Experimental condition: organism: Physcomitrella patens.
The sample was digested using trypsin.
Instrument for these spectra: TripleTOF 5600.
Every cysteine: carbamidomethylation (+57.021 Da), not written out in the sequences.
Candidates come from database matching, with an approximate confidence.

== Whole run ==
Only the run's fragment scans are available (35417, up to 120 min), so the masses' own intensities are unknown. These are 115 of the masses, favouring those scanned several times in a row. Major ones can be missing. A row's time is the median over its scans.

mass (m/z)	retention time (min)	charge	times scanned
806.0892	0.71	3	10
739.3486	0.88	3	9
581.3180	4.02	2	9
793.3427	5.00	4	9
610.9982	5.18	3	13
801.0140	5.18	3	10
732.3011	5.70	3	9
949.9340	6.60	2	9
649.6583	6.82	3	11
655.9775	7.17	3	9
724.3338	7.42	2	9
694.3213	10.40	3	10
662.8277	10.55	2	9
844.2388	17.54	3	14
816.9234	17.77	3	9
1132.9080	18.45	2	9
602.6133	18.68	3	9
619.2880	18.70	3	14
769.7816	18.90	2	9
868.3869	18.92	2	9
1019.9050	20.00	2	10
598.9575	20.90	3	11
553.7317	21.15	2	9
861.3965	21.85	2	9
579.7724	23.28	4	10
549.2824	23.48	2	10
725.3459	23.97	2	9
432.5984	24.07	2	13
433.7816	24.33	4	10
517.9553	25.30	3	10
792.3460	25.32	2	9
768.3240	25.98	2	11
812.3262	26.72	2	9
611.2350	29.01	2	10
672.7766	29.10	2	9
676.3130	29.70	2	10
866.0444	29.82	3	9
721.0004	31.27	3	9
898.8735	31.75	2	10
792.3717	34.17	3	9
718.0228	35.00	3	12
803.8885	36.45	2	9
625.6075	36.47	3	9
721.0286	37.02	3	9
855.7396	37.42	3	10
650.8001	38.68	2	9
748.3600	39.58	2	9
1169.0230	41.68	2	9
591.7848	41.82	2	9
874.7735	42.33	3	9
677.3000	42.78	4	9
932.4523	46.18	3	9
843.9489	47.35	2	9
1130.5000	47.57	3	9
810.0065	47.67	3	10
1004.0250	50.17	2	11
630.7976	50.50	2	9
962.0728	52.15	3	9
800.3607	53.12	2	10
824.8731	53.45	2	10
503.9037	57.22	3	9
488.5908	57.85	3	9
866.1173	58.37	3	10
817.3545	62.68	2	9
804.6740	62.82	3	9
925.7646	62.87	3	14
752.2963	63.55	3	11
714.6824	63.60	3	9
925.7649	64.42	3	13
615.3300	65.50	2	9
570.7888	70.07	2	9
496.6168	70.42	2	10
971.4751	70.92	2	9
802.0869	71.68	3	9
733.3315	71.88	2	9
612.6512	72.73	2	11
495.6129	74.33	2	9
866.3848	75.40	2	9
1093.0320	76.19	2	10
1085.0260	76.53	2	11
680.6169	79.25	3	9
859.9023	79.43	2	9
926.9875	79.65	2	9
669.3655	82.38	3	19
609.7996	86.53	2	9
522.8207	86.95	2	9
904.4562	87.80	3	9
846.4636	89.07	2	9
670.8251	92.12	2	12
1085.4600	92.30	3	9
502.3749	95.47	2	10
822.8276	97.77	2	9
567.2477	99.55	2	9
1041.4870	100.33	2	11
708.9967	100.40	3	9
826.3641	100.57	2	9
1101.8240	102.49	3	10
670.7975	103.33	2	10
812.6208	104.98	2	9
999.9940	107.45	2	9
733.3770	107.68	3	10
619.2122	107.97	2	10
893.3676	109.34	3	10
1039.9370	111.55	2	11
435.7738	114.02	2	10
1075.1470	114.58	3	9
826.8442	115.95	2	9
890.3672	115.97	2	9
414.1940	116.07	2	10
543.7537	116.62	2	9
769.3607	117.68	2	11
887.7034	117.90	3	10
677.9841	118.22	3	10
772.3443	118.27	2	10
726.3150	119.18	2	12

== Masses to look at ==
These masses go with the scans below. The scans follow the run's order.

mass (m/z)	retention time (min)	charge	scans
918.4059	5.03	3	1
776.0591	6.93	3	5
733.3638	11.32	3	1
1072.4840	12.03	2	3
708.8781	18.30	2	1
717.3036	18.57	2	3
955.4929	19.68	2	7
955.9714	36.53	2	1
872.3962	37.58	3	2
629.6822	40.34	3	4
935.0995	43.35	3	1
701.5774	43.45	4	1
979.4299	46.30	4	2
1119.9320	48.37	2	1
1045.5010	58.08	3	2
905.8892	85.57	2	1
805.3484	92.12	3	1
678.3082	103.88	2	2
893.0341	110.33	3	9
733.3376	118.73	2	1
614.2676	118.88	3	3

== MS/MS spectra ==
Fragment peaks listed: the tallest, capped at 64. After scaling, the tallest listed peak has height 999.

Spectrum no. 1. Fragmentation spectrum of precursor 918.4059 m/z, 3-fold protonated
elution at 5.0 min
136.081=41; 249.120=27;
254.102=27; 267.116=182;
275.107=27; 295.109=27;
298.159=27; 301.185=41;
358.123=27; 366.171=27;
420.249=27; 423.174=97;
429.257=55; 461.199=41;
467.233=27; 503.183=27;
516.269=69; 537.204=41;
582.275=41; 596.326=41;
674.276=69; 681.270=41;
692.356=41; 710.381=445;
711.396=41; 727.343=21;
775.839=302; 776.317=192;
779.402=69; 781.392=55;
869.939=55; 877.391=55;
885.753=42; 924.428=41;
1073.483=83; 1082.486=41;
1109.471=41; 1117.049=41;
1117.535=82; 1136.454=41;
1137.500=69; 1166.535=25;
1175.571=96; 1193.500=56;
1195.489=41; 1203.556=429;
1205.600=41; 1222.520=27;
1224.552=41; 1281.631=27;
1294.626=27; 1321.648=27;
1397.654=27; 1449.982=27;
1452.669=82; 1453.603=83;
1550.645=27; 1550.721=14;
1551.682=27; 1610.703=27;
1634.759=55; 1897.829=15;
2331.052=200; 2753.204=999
What it could be:
1. MYQGGAGGERPVPPYGGSDS(ph)PPSGAGPK, 98%
Assigned peaks: 267.116: a_2, 295.109: b_2, 298.159: y_7-H2O^2+, 301.185: y_3, 423.174: b_3, 516.269: y_6, 537.204: b_5, 710.381: y_8, 775.839: y_16^2+, 779.402: y_9-H3PO4, 877.391: y_9, 885.753: precursor-H3PO4^3+, 1073.483: y_22^2+, 1117.049: y_25-H3PO4^2+, 1136.454: y_12, 1137.500: y_24^2+, 1193.500: y_13, 1203.556: b_12, 1397.654: b_14, 1452.669: y_16-H3PO4, 1453.603: y_15, 1550.645: y_16, 2331.052: y_25, 2753.204: precursor

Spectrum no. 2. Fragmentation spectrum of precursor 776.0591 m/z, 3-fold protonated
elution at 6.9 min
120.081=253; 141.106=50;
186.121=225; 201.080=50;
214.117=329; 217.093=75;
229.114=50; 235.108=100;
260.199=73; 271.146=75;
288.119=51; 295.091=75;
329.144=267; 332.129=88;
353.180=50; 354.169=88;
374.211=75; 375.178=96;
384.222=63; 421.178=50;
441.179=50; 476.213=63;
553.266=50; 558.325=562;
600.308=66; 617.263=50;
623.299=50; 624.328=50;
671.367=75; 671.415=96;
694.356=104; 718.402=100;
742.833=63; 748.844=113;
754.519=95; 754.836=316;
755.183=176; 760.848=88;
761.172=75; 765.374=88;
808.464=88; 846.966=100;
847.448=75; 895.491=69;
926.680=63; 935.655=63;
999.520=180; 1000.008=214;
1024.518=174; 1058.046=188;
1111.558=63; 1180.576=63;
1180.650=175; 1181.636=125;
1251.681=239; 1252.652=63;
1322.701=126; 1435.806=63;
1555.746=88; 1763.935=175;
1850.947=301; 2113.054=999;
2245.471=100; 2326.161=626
What it could be:
1. NVDFSAEQLAAGVESHLPSNLK, 99%
Assigned peaks: 120.081: imm(F), 186.121: a_2, 214.117: b_2, 235.108: int(FS), 260.199: y_2, 288.119: int(SAE), 329.144: b_3, 384.222: int(QLAA), 476.213: b_4, 558.325: y_5, 617.263: b_6-NH3, 671.415: y_6, 718.402: y_14^2+, 808.464: y_7, 846.966: y_16^2+, 895.491: y_8, 999.520: y_19^2+, 1180.650: y_11, 1251.681: y_12, 1322.701: y_13, 1435.806: y_14, 1763.935: y_17, 1850.947: y_18, 2113.054: y_20, 2326.161: precursor

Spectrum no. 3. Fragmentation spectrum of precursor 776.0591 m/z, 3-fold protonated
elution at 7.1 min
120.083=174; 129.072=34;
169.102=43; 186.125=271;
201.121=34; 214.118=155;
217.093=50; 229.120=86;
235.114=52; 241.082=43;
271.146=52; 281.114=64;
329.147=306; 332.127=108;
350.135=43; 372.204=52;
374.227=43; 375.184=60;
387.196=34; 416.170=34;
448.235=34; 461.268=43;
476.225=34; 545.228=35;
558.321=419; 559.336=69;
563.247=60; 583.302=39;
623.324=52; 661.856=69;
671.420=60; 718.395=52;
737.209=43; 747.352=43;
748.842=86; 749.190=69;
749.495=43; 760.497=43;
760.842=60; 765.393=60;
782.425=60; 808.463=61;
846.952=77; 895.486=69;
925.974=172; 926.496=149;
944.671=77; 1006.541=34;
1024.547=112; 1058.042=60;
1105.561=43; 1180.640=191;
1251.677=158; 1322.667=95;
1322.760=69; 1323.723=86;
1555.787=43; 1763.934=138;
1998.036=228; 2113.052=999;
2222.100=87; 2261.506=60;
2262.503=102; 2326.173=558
Same precursor as scan 2 and at about the same time. Recurring here: that scan's y_7, y_8, y_11, y_12, y_14^2+, y_16^2+, y_17 and y_20.
What it could be:
1. NVDFSAEQLAAGVESHLPSNLK, 99%
Assigned peaks: 120.083: imm(F), 186.125: a_2, 201.121: int(VE-CO), 214.118: b_2, 229.120: int(VE), 329.147: b_3, 332.127: int(DFS-H2O), 350.135: int(DFS), 461.268: y_4, 545.228: b_5-H2O, 558.321: y_5, 563.247: b_5, 661.856: y_13^2+, 671.420: y_6, 718.395: y_14^2+, 782.425: y_15^2+, 808.463: y_7, 846.952: y_16^2+, 895.486: y_8, 925.974: y_18^2+, 1006.541: y_9-H2O, 1024.547: y_9, 1180.640: y_11, 1251.677: y_12, 1763.934: y_17, 1998.036: y_19, 2113.052: y_20, 2326.173: precursor

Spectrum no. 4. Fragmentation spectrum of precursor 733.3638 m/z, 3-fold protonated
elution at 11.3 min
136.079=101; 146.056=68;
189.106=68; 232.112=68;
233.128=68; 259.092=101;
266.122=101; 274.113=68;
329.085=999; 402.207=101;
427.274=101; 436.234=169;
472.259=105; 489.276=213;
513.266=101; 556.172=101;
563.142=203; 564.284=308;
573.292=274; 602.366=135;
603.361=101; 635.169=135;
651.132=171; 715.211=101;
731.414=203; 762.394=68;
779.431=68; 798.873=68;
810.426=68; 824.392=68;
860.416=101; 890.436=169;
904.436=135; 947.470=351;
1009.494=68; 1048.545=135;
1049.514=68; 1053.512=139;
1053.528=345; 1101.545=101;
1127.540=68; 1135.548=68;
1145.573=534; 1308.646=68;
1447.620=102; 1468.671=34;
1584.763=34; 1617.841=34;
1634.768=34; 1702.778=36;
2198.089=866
What it could be:
1. LGQHQPTQYPTSEELSINR, 99%
Assigned peaks: 436.234: b_4, 472.259: y_4-NH3, 489.276: y_4, 564.284: b_5, 573.292: y_10^2+, 602.366: y_5, 731.414: y_6, 762.394: b_7, 798.873: b_14^2+, 890.436: b_8, 947.470: y_8, 1048.545: y_9, 1053.512: b_9, 1145.573: y_10, 1308.646: y_11, 2198.089: precursor

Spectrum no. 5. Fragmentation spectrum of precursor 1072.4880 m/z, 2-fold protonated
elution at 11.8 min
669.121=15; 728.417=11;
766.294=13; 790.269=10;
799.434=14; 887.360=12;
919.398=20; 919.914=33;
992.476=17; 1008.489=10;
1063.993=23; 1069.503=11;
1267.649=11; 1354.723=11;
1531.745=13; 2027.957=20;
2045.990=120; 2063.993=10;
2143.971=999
What it could be:
1. RS(ph)SYSESPLEEAPQASVAR, 15%
2. RSS(ph)YSESPLEEAPQASVAR, 15%
3. RSSYS(ph)ESPLEEAPQASVAR, 15%
The fragments leave the site open.
Assigned peaks, assuming the first: 790.269: b_6, 799.434: y_8, 1267.649: y_12

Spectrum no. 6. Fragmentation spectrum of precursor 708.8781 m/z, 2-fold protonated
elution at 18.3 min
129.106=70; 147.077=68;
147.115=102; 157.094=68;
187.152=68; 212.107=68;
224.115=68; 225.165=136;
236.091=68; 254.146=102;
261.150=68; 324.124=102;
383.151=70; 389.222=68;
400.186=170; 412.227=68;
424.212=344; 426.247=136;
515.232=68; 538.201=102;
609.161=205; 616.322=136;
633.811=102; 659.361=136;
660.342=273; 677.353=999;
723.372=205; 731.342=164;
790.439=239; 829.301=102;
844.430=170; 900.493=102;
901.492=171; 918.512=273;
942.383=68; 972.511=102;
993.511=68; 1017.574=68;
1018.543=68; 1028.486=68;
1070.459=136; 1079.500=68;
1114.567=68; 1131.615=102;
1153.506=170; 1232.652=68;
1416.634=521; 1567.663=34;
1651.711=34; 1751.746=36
What it could be:
1. SPTNVQLPGVYNK, 99%
Assigned peaks: 147.115: y_1, 157.094: a_2, 383.151: b_4-NH3, 400.186: b_4, 424.212: y_3, 660.342: y_6-NH3, 677.353: y_6, 723.372: b_7-NH3, 790.439: y_7, 901.492: y_8-NH3, 918.512: y_8, 1017.574: y_9, 1114.567: y_10-NH3, 1131.615: y_10, 1232.652: y_11

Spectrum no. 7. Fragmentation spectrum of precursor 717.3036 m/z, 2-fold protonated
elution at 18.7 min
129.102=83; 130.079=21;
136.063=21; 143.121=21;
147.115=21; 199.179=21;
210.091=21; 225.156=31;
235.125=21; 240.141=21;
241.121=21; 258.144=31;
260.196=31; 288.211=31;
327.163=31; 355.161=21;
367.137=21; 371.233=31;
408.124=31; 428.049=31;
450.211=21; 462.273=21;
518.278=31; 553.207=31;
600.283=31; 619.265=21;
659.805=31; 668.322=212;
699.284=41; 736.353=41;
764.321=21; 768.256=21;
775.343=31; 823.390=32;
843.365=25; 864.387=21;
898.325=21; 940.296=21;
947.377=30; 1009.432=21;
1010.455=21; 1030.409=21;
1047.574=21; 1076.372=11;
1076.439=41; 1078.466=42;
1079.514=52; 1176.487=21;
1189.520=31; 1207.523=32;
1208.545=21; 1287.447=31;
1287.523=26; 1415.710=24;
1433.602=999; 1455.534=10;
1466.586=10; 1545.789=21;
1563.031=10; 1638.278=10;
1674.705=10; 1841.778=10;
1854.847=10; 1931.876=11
What it could be:
1. KES(ph)WSSMEEIK, 95%
Assigned peaks: 129.102: y_1-H2O, 147.115: y_1, 241.121: b_2-NH3, 258.144: b_2, 260.196: y_2, 327.163: b_3-H3PO4, 371.233: y_3-H2O, 408.124: b_3-NH3, 518.278: y_4, 600.283: b_5-H3PO4, 668.322: precursor-H3PO4^2+, 736.353: y_6, 768.256: b_6-NH3, 823.390: y_7, 898.325: b_7-H2O, 947.377: b_8-H3PO4, 1076.439: b_9-H3PO4, 1176.487: y_9, 1189.520: b_10-H3PO4, 1207.523: y_10-H3PO4, 1433.602: precursor

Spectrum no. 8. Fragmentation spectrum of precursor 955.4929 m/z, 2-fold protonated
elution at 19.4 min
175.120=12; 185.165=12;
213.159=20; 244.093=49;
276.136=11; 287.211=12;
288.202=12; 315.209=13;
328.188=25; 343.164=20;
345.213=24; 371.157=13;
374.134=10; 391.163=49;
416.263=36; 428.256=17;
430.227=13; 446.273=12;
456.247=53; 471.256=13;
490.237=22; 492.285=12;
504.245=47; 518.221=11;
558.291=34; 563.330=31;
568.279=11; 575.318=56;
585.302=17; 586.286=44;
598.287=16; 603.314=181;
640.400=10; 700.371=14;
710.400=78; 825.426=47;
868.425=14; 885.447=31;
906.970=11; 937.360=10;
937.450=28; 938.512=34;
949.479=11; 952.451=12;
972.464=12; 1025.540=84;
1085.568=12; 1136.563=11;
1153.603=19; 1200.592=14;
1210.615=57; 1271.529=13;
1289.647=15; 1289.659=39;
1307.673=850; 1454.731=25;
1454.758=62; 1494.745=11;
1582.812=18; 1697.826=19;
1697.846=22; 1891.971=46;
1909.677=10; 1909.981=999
What it could be:
1. LVDQFPGQSIDFFGALR, 99%
Assigned peaks: 175.120: y_1, 185.165: a_2, 213.159: b_2, 244.093: int(DQ), 276.136: int(QF), 288.202: y_2, 328.188: b_3, 343.164: int(VDQ), 391.163: int(DQF), 416.263: y_4, 456.247: b_4, 563.330: y_5, 575.318: a_5, 585.302: b_5-H2O, 586.286: b_5-NH3, 598.287: int(PGQSID), 603.314: b_5, 700.371: b_6, 710.400: y_6, 825.426: y_7, 868.425: b_8-NH3, 885.447: b_8, 938.512: y_8, 972.464: b_9, 1025.540: y_9, 1085.568: b_10, 1136.563: y_10-NH3, 1153.603: y_10, 1200.592: b_11, 1210.615: y_11, 1289.659: y_12-H2O, 1307.673: y_12, 1454.731: y_13, 1494.745: b_13, 1582.812: y_14, 1697.826: y_15, 1909.981: precursor

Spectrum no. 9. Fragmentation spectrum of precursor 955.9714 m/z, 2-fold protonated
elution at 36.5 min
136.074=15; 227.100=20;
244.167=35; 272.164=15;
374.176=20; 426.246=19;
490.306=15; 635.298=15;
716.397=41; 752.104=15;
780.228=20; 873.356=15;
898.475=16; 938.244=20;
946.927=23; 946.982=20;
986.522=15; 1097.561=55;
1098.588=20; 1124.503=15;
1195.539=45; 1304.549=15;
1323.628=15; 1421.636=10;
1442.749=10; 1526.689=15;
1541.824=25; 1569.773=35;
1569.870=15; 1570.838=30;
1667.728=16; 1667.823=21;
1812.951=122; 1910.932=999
What it could be:
1. RSLSGST(ph)LNAGAPEFVPK, 40%
2. RSLS(ph)GSTLNAGAPEFVPK, 25%
3. RS(ph)LSGSTLNAGAPEFVPK, 10%
4. RSLSGS(ph)TLNAGAPEFVPK, 10%
The fragments leave the site open.
Assigned peaks, assuming the first: 244.167: y_2, 426.246: b_4-H2O, 490.306: y_4, 716.397: y_6, 898.475: b_9-H3PO4, 946.982: precursor-H2O^2+, 1097.561: b_12-H3PO4, 1124.503: b_11, 1195.539: b_12, 1323.628: y_12, 1421.636: b_14, 1569.773: b_16-H3PO4, 1667.823: y_16, 1910.932: precursor

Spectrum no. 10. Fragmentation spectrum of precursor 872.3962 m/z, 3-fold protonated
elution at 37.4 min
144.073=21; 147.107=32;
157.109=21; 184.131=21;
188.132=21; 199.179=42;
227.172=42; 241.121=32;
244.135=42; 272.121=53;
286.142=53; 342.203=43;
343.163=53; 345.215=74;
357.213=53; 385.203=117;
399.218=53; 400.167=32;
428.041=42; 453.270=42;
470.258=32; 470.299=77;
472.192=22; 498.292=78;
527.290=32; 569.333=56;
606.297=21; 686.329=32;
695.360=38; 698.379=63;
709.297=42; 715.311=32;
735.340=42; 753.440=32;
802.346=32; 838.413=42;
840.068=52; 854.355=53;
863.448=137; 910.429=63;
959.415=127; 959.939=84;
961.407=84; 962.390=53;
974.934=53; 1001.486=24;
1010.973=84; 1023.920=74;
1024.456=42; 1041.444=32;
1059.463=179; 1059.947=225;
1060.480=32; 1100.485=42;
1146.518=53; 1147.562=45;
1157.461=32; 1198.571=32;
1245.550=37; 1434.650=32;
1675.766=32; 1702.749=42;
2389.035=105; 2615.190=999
What it could be:
1. ILDGVAEGSAGLDGDFHPAHSGS(ph)PTK, 75%
2. ILDGVAEGSAGLDGDFHPAHS(ph)GSPTK, 25%
The fragments leave the site open.
Assigned peaks, assuming the first: 199.179: a_2, 227.172: b_2, 286.142: int(LDG), 342.203: b_3, 343.163: int(DGVA), 345.215: y_3, 399.218: b_4, 470.299: a_5, 498.292: b_5, 569.333: b_6, 695.360: y_7-H3PO4, 698.379: b_7, 709.297: y_13^2+, 863.448: y_9-H3PO4, 910.429: y_19-H3PO4^2+, 959.415: y_19^2+, 961.407: y_9, 974.934: y_20-H3PO4^2+, 1023.920: y_20^2+, 1059.463: y_21^2+, 1100.485: y_22-NH3^2+, 1147.562: y_11-H3PO4, 1198.571: b_13, 1245.550: y_11, 1434.650: y_14-H3PO4, 1675.766: y_17-H3PO4, 1702.749: y_16, 2389.035: y_24, 2615.190: precursor

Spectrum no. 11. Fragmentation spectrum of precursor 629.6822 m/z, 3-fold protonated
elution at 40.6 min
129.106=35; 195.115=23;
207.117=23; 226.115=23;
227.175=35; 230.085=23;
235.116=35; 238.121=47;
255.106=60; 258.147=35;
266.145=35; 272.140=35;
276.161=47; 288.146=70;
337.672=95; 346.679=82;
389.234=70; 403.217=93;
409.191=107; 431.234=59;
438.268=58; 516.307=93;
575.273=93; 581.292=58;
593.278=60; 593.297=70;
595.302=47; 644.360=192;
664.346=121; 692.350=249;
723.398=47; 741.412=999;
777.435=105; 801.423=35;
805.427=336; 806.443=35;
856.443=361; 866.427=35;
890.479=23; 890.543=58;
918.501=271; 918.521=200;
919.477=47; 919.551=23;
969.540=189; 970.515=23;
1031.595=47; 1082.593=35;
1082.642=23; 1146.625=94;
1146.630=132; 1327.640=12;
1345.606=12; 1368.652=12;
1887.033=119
What it could be:
1. DRHPSVILIDPPASIEK, 99%
Assigned peaks: 227.175: int(IL), 235.116: int(HP), 255.106: b_2-NH3, 258.147: y_2-H2O, 272.140: b_2, 337.672: b_6-H2O^2+, 346.679: b_6^2+, 389.234: y_3, 403.217: b_7^2+, 409.191: b_3, 516.307: b_9^2+, 575.273: b_5-H2O, 593.278: b_5, 644.360: y_6, 664.346: a_6, 692.350: b_6, 723.398: y_7-H2O, 741.412: y_7, 777.435: a_7, 805.427: b_7, 806.443: b_15^2+, 856.443: y_8, 918.521: b_8, 969.540: y_9, 1031.595: b_9, 1082.593: y_10, 1146.625: b_10, 1887.033: precursor

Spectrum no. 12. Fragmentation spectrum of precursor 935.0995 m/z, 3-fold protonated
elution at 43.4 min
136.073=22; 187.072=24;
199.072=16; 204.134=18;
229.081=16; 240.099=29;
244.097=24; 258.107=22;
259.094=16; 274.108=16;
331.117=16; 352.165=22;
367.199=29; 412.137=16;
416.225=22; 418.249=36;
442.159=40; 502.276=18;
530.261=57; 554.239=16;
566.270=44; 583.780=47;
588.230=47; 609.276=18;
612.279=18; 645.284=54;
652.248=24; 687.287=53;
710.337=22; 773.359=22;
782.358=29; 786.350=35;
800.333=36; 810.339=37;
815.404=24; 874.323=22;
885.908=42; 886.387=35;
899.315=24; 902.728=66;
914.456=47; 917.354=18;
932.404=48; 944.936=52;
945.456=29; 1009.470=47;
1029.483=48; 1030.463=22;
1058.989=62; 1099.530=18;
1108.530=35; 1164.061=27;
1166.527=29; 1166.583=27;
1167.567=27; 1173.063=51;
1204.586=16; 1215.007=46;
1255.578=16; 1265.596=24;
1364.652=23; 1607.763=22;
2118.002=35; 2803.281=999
What it could be:
1. DAGSEQVVESGHQDVVHDVAVDYYGK, 99%
Assigned peaks: 136.073: imm(Y), 187.072: b_2, 204.134: y_2, 244.097: b_3, 367.199: y_3, 442.159: b_5-H2O, 530.261: y_4, 583.780: y_10^2+, 588.230: b_6, 645.284: y_5, 687.287: b_7, 786.350: b_8, 815.404: y_7, 914.456: y_8, 944.936: y_17^2+, 1009.470: y_18^2+, 1029.483: y_9, 1030.463: b_20^2+, 1058.989: y_19^2+, 1099.530: y_20-H2O^2+, 1108.530: y_20^2+, 1164.061: y_21-NH3^2+, 1166.527: y_10, 1265.596: y_11, 1607.763: y_14, 2803.281: precursor

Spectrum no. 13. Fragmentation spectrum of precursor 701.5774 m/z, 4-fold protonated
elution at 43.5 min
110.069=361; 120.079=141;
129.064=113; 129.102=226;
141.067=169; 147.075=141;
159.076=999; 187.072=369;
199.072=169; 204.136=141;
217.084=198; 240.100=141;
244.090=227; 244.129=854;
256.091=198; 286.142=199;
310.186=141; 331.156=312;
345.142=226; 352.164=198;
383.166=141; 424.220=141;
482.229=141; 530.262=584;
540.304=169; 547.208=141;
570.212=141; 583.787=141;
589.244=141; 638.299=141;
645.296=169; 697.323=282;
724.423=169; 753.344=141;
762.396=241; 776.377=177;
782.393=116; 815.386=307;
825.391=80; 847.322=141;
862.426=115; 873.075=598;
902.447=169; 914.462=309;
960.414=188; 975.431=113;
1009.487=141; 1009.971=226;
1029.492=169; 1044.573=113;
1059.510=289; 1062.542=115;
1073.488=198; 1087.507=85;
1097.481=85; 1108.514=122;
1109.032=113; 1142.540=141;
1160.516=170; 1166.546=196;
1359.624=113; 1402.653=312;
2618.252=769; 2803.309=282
The same neutral mass as scan 12, in a different charge state and at about the same time. The peaks in common include scan 12's y_4, y_5, y_7, y_8, y_9, y_10, y_10^2+ and y_20^2+.
What it could be:
1. DAGSEQVVESGHQDVVHDVAVDYYGK, 90%
Assigned peaks: 110.069: imm(H), 129.102: y_1-H2O, 159.076: a_2, 187.072: b_2, 204.136: y_2, 244.090: b_3, 286.142: int(DVA), 345.142: int(SEQ), 352.164: int(VHD), 530.262: y_4, 570.212: b_6-H2O, 583.787: y_10^2+, 645.296: y_5, 697.323: precursor-NH3^4+, 815.386: y_7, 873.075: y_24^3+, 914.462: y_8, 1029.492: y_9, 1108.514: y_20^2+, 1166.546: y_10

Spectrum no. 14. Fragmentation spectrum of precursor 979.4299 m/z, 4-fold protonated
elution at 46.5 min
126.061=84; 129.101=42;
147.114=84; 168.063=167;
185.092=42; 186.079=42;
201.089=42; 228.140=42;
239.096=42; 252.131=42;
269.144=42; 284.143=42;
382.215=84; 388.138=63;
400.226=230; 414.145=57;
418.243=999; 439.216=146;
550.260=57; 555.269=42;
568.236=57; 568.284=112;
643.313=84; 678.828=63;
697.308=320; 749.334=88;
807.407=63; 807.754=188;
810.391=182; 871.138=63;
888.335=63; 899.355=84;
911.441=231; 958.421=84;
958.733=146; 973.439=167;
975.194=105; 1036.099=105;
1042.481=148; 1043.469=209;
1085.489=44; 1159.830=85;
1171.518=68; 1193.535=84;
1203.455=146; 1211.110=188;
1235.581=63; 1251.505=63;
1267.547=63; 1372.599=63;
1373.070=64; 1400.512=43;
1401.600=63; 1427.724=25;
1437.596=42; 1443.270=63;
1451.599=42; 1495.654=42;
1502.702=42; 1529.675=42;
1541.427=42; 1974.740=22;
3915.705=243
What it could be:
1. KAEPETAAEGTAEAAAENKEEEEEDNEMTLEEYEK, 90%
Assigned peaks: 129.101: y_1-H2O, 147.114: y_1, 388.138: int(EEE), 439.216: y_3, 550.260: y_4-H2O, 555.269: b_5, 678.828: b_14^2+, 697.308: y_5, 810.391: y_6, 911.441: y_7, 958.421: b_27^3+, 1042.481: y_8, 1085.489: b_11, 1171.518: y_9, 1193.535: b_23^2+, 1267.547: y_10-H2O, 1372.599: b_26^2+

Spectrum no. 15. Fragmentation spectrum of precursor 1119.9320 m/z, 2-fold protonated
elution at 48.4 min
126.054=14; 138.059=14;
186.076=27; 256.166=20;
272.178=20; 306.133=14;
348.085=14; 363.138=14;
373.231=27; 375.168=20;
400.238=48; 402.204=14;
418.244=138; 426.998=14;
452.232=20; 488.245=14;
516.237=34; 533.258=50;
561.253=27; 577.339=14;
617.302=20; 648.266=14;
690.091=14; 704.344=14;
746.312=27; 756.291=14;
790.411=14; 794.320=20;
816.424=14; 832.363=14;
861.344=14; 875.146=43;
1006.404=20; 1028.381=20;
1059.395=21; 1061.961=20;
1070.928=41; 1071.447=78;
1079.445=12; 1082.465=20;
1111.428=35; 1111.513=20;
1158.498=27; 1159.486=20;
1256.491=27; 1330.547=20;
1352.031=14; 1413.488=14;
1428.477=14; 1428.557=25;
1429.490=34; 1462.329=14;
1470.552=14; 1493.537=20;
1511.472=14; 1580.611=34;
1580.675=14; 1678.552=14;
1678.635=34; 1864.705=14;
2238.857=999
What it could be:
1. LNM(ox)WSYGDVES(ph)DEEDTPR, 85%
Assigned peaks: 272.178: y_2, 375.168: b_3, 488.245: y_4, 533.258: a_4, 561.253: b_4, 617.302: y_5, 794.320: b_6-NH3, 861.344: y_7, 1028.381: y_8, 1070.928: precursor-H3PO4^2+, 1082.465: b_9, 1111.428: precursor-NH3^2+, 1158.498: y_10-H3PO4, 1256.491: y_10, 1330.547: y_12-H3PO4, 1493.537: b_12, 1580.611: y_14-H3PO4, 1678.635: y_14, 1864.705: y_15, 2238.857: precursor

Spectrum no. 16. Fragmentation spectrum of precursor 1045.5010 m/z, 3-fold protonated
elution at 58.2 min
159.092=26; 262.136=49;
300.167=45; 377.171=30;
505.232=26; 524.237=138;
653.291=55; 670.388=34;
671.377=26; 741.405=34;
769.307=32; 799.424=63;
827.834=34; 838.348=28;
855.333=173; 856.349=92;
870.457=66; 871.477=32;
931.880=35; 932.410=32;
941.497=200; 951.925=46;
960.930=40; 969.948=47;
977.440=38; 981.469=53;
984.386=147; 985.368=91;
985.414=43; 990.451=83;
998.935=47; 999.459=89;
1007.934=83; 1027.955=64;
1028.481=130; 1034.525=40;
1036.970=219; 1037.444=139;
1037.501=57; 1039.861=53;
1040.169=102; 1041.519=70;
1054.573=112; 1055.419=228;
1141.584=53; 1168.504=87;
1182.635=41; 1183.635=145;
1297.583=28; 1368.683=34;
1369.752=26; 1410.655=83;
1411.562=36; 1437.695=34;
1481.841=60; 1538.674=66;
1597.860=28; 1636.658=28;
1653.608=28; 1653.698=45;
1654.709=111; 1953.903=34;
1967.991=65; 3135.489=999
What it could be:
1. KIEEAVEAAIQWLDQNQLAESDEFDDK, 99%
Assigned peaks: 159.092: imm(W), 262.136: y_2, 377.171: y_3, 524.237: y_4, 670.388: b_6, 741.405: b_13^2+, 799.424: b_7, 855.333: y_7, 870.457: b_8, 941.497: b_9, 984.386: y_8, 1054.573: b_10, 1055.419: y_9, 1168.504: y_10, 1182.635: b_11, 1538.674: y_13, 1636.658: y_14-NH3, 1653.698: y_14

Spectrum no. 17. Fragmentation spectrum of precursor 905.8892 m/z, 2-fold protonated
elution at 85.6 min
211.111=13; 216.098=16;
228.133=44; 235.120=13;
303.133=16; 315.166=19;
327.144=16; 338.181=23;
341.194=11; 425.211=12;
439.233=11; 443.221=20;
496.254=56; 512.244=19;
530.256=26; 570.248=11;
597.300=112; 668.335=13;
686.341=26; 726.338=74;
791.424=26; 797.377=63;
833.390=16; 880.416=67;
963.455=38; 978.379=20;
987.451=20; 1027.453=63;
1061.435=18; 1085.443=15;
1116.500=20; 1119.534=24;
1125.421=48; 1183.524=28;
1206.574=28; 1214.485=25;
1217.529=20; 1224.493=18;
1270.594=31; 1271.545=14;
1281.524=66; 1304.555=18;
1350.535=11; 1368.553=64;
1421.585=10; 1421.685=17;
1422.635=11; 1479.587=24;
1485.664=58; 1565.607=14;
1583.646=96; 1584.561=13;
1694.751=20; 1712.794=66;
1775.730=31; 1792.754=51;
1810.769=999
What it could be:
1. VQSQSGVM(ox)T(ph)AETGTYR, 99%
Assigned peaks: 211.111: b_2-NH3, 216.098: int(QS), 228.133: b_2, 315.166: b_3, 338.181: y_2, 425.211: b_4-H2O, 439.233: y_3, 443.221: b_4, 496.254: y_4, 512.244: b_5-H2O, 530.256: b_5, 570.248: b_6-NH3, 597.300: y_5, 668.335: b_7-H2O, 686.341: b_7, 726.338: y_6, 797.377: y_7, 833.390: b_8, 880.416: y_8-H3PO4, 978.379: y_8, 987.451: b_10-H3PO4, 1027.453: y_9-H3PO4, 1061.435: y_9-CH4SO, 1085.443: b_10, 1116.500: b_11-H3PO4, 1125.421: y_9, 1183.524: y_11-H3PO4, 1214.485: b_11, 1217.529: b_12-H3PO4, 1224.493: y_10, 1270.594: y_12-H3PO4, 1281.524: y_11, 1304.555: y_12-CH4SO, 1350.535: y_12-H2O, 1368.553: y_12, 1479.587: y_13-NH3, 1485.664: y_14-H3PO4, 1565.607: y_14-H2O, 1583.646: y_14, 1810.769: precursor

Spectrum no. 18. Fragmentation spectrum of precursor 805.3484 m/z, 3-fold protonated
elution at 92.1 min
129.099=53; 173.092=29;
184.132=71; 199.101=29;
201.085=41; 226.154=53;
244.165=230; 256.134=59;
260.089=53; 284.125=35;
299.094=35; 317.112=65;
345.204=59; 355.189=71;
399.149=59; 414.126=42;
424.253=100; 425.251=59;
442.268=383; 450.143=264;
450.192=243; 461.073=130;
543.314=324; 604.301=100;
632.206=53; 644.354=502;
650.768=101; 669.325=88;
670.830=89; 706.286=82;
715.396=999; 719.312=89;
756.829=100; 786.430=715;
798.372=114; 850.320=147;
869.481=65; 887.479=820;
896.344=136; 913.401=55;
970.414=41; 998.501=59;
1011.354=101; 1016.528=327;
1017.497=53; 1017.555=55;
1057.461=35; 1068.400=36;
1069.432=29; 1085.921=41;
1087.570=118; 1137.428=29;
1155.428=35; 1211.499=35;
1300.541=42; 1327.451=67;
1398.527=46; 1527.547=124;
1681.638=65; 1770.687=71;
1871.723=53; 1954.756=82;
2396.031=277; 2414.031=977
What it could be:
1. AKAES(ph)EAEDGSGDAETAATTPTPK, 99%
Assigned peaks: 173.092: int(TA), 201.085: int(AE), 226.154: y_2-H2O, 244.165: y_2, 260.089: int(DGS), 424.253: y_4-H2O, 442.268: y_4, 543.314: y_5, 644.354: y_6, 650.768: b_14-H3PO4^2+, 669.325: b_7-H3PO4, 715.396: y_7, 786.430: y_8, 798.372: b_8-H3PO4, 850.320: b_17^2+, 869.481: y_9-H2O, 887.479: y_9, 896.344: b_8, 913.401: b_9-H3PO4, 970.414: b_10-H3PO4, 998.501: y_10-H2O, 1011.354: b_9, 1016.528: y_10, 1057.461: b_11-H3PO4, 1068.400: b_10, 1085.921: b_22^2+, 1087.570: y_11, 1137.428: b_11-H2O, 1155.428: b_11, 1300.541: b_14-H3PO4, 1327.451: b_13, 1398.527: b_14, 1527.547: b_15, 1681.638: b_17-H2O, 1770.687: b_18, 1871.723: b_19, 1954.756: b_20-H2O, 2414.031: precursor

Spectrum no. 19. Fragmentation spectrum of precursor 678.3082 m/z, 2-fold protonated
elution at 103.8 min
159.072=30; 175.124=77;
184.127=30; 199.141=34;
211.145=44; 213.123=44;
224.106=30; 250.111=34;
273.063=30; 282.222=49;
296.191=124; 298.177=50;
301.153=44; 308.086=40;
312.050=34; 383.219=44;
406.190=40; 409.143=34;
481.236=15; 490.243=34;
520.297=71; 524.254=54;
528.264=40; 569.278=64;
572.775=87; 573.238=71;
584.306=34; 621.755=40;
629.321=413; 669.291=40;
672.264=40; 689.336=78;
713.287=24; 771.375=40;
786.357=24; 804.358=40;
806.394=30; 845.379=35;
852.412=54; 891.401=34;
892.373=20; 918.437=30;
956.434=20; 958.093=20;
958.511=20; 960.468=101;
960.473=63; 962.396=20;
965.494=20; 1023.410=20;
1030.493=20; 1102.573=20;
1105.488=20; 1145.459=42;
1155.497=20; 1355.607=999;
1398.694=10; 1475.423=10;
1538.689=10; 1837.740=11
What it could be:
1. IPSPGGFDSS(ph)RR, 60%
2. IPSPGGFDS(ph)SRR, 30%
The fragments leave the site open.
Assigned peaks, assuming the first: 211.145: b_2, 298.177: b_3, 524.254: y_10-H3PO4^2+, 572.775: y_11-H3PO4^2+, 573.238: y_10^2+, 621.755: y_11^2+, 629.321: precursor-H3PO4^2+, 669.291: precursor-H2O^2+, 771.375: b_8, 806.394: y_7-H3PO4, 960.468: y_9-H3PO4, 1145.459: y_10, 1355.607: precursor

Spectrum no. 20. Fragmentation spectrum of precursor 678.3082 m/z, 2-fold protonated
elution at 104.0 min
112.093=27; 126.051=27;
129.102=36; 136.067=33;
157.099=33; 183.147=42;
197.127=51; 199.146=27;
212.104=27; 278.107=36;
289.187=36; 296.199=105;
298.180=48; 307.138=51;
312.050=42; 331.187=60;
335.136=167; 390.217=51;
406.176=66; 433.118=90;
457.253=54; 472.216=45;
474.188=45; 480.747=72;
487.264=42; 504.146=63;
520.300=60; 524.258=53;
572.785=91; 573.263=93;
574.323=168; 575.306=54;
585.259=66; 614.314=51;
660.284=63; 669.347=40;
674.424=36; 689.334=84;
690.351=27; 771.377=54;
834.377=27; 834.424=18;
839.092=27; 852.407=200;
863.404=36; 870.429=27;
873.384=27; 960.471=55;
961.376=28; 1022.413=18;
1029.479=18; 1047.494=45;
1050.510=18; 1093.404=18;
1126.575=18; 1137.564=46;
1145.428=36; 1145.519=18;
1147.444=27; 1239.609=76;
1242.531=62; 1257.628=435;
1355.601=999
What it could be:
1. IPSPGGFDSS(ph)RR, 60%
2. IPSPGGFDS(ph)SRR, 30%
The fragments leave the site open.
Assigned peaks, assuming the first: 298.180: b_3, 480.747: y_9-H3PO4^2+, 524.258: y_10-H3PO4^2+, 572.785: y_11-H3PO4^2+, 585.259: y_4, 771.377: b_8, 960.471: y_9-H3PO4, 1047.494: y_10-H3PO4, 1242.531: y_11

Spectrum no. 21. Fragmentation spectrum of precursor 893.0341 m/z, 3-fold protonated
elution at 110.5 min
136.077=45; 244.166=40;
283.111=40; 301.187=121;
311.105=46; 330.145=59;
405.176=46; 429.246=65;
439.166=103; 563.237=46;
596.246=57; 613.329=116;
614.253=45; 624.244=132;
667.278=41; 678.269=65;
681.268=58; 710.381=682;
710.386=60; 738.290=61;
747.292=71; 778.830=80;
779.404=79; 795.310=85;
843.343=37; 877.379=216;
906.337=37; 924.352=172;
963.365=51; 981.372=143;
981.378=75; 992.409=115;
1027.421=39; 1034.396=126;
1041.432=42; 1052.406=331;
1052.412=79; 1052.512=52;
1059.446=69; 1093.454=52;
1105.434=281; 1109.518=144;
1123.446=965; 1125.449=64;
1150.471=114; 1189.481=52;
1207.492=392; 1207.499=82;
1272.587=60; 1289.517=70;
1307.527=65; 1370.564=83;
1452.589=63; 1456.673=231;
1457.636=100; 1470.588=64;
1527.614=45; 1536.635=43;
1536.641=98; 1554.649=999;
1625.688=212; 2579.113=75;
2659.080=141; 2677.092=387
What it could be:
1. M(ox)YQGGAGGGEGAAPSYGGTDS(ph)PPSGAGPK, 99%
Assigned peaks: 136.077: imm(Y), 244.166: y_2, 283.111: a_2, 301.187: y_3, 311.105: b_2, 405.176: int(PSYG), 429.246: y_5, 439.166: b_3, 596.246: a_6, 613.329: y_7, 624.244: b_6, 681.268: b_7, 710.381: y_8, 738.290: b_8, 779.404: y_9-H3PO4, 795.310: b_9, 877.379: y_9, 906.337: b_10-H2O, 924.352: b_10, 963.365: b_11-H2O, 981.372: b_11, 992.409: y_10, 1027.421: y_23^2+, 1034.396: b_12-H2O, 1052.412: b_12, 1052.512: y_12-H3PO4, 1059.446: b_13-CH4SO, 1093.454: y_11, 1105.434: b_13-H2O, 1109.518: y_13-H3PO4, 1123.446: b_13, 1150.471: y_12, 1189.481: y_13-H2O, 1207.499: y_13, 1272.587: y_14-H3PO4, 1289.517: b_15-H2O, 1307.527: b_15, 1370.564: y_14, 1452.589: b_16-H2O, 1456.673: y_16-H3PO4, 1470.588: b_16, 1527.614: b_17, 1536.635: y_16-H2O, 1554.649: y_16, 1625.688: y_17, 2677.092: precursor

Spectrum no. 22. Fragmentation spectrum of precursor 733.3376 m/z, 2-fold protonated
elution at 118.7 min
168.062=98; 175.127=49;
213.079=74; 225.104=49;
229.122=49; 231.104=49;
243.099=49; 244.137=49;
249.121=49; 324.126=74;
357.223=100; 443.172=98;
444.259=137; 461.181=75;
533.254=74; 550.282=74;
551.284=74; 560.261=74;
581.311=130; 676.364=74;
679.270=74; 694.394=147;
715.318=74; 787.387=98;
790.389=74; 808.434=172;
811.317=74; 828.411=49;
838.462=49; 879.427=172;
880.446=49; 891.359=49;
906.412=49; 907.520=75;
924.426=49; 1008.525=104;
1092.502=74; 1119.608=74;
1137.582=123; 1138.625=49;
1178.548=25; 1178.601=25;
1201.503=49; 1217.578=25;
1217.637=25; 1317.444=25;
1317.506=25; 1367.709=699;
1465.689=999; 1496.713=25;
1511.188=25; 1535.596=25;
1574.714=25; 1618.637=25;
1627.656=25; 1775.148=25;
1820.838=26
What it could be:
1. TEETVNLHSLS(ph)R, 95%
Assigned peaks: 244.137: y_2-H3PO4, 357.223: y_3-H3PO4, 443.172: b_4-H2O, 444.259: y_4-H3PO4, 461.181: b_4, 560.261: b_5, 581.311: y_5-H3PO4, 694.394: y_6-H3PO4, 787.387: b_7, 808.434: y_7-H3PO4, 906.412: y_7, 907.520: y_8-H3PO4, 924.426: b_8, 1137.582: y_10-H3PO4, 1217.578: y_10-H2O

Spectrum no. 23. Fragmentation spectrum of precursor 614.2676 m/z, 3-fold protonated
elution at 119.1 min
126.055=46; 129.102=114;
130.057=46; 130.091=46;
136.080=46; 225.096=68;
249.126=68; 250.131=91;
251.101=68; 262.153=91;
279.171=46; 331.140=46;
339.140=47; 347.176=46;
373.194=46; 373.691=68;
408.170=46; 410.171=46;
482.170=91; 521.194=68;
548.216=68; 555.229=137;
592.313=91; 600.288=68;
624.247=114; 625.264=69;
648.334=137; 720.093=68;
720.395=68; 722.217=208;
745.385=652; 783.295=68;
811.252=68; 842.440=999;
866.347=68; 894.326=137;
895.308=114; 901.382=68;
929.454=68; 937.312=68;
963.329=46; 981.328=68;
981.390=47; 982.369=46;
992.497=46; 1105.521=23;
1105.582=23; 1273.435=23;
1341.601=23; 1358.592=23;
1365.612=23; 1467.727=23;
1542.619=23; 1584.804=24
What it could be:
1. HSNS(ph)FSATSPPGLSESR, 65%
2. HSNSFS(ph)ATSPPGLSESR, 25%
The fragments leave the site open.
Assigned peaks, assuming the first: 225.096: b_2, 262.153: y_2, 339.140: b_3, 373.194: y_7^2+, 408.170: b_4-H3PO4, 555.229: b_5-H3PO4, 648.334: y_6, 722.217: b_6-H2O, 745.385: y_7, 842.440: y_8, 894.326: b_8-H2O, 895.308: b_8-NH3, 901.382: b_9-H3PO4, 929.454: y_9, 981.328: b_9-H2O

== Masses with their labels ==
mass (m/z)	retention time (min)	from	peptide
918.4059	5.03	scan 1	MYQGGAGGERPVPPYGGSDS(ph)PPSGAGPK
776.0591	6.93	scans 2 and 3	NVDFSAEQLAAGVESHLPSNLK
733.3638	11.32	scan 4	LGQHQPTQYPTSEELSINR
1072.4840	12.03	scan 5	RS(ph)SYSESPLEEAPQASVAR (only a guess)
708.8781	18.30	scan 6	SPTNVQLPGVYNK
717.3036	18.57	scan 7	KES(ph)WSSMEEIK
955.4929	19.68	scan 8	LVDQFPGQSIDFFGALR
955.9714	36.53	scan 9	RSLSGST(ph)LNAGAPEFVPK (site uncertain)
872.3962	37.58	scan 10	ILDGVAEGSAGLDGDFHPAHSGS(ph)PTK (site uncertain)
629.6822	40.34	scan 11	DRHPSVILIDPPASIEK
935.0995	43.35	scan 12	DAGSEQVVESGHQDVVHDVAVDYYGK
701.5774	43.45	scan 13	DAGSEQVVESGHQDVVHDVAVDYYGK
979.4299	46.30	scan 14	KAEPETAAEGTAEAAAENKEEEEEDNEMTLEEYEK
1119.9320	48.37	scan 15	LNM(ox)WSYGDVES(ph)DEEDTPR
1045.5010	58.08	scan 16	KIEEAVEAAIQWLDQNQLAESDEFDDK
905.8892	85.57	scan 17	VQSQSGVM(ox)T(ph)AETGTYR
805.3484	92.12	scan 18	AKAES(ph)EAEDGSGDAETAATTPTPK
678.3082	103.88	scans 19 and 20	IPSPGGFDSS(ph)RR (site uncertain)
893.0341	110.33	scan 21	M(ox)YQGGAGGGEGAAPSYGGTDS(ph)PPSGAGPK
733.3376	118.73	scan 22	TEETVNLHSLS(ph)R
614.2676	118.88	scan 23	HSNS(ph)FSATSPPGLSESR (site uncertain)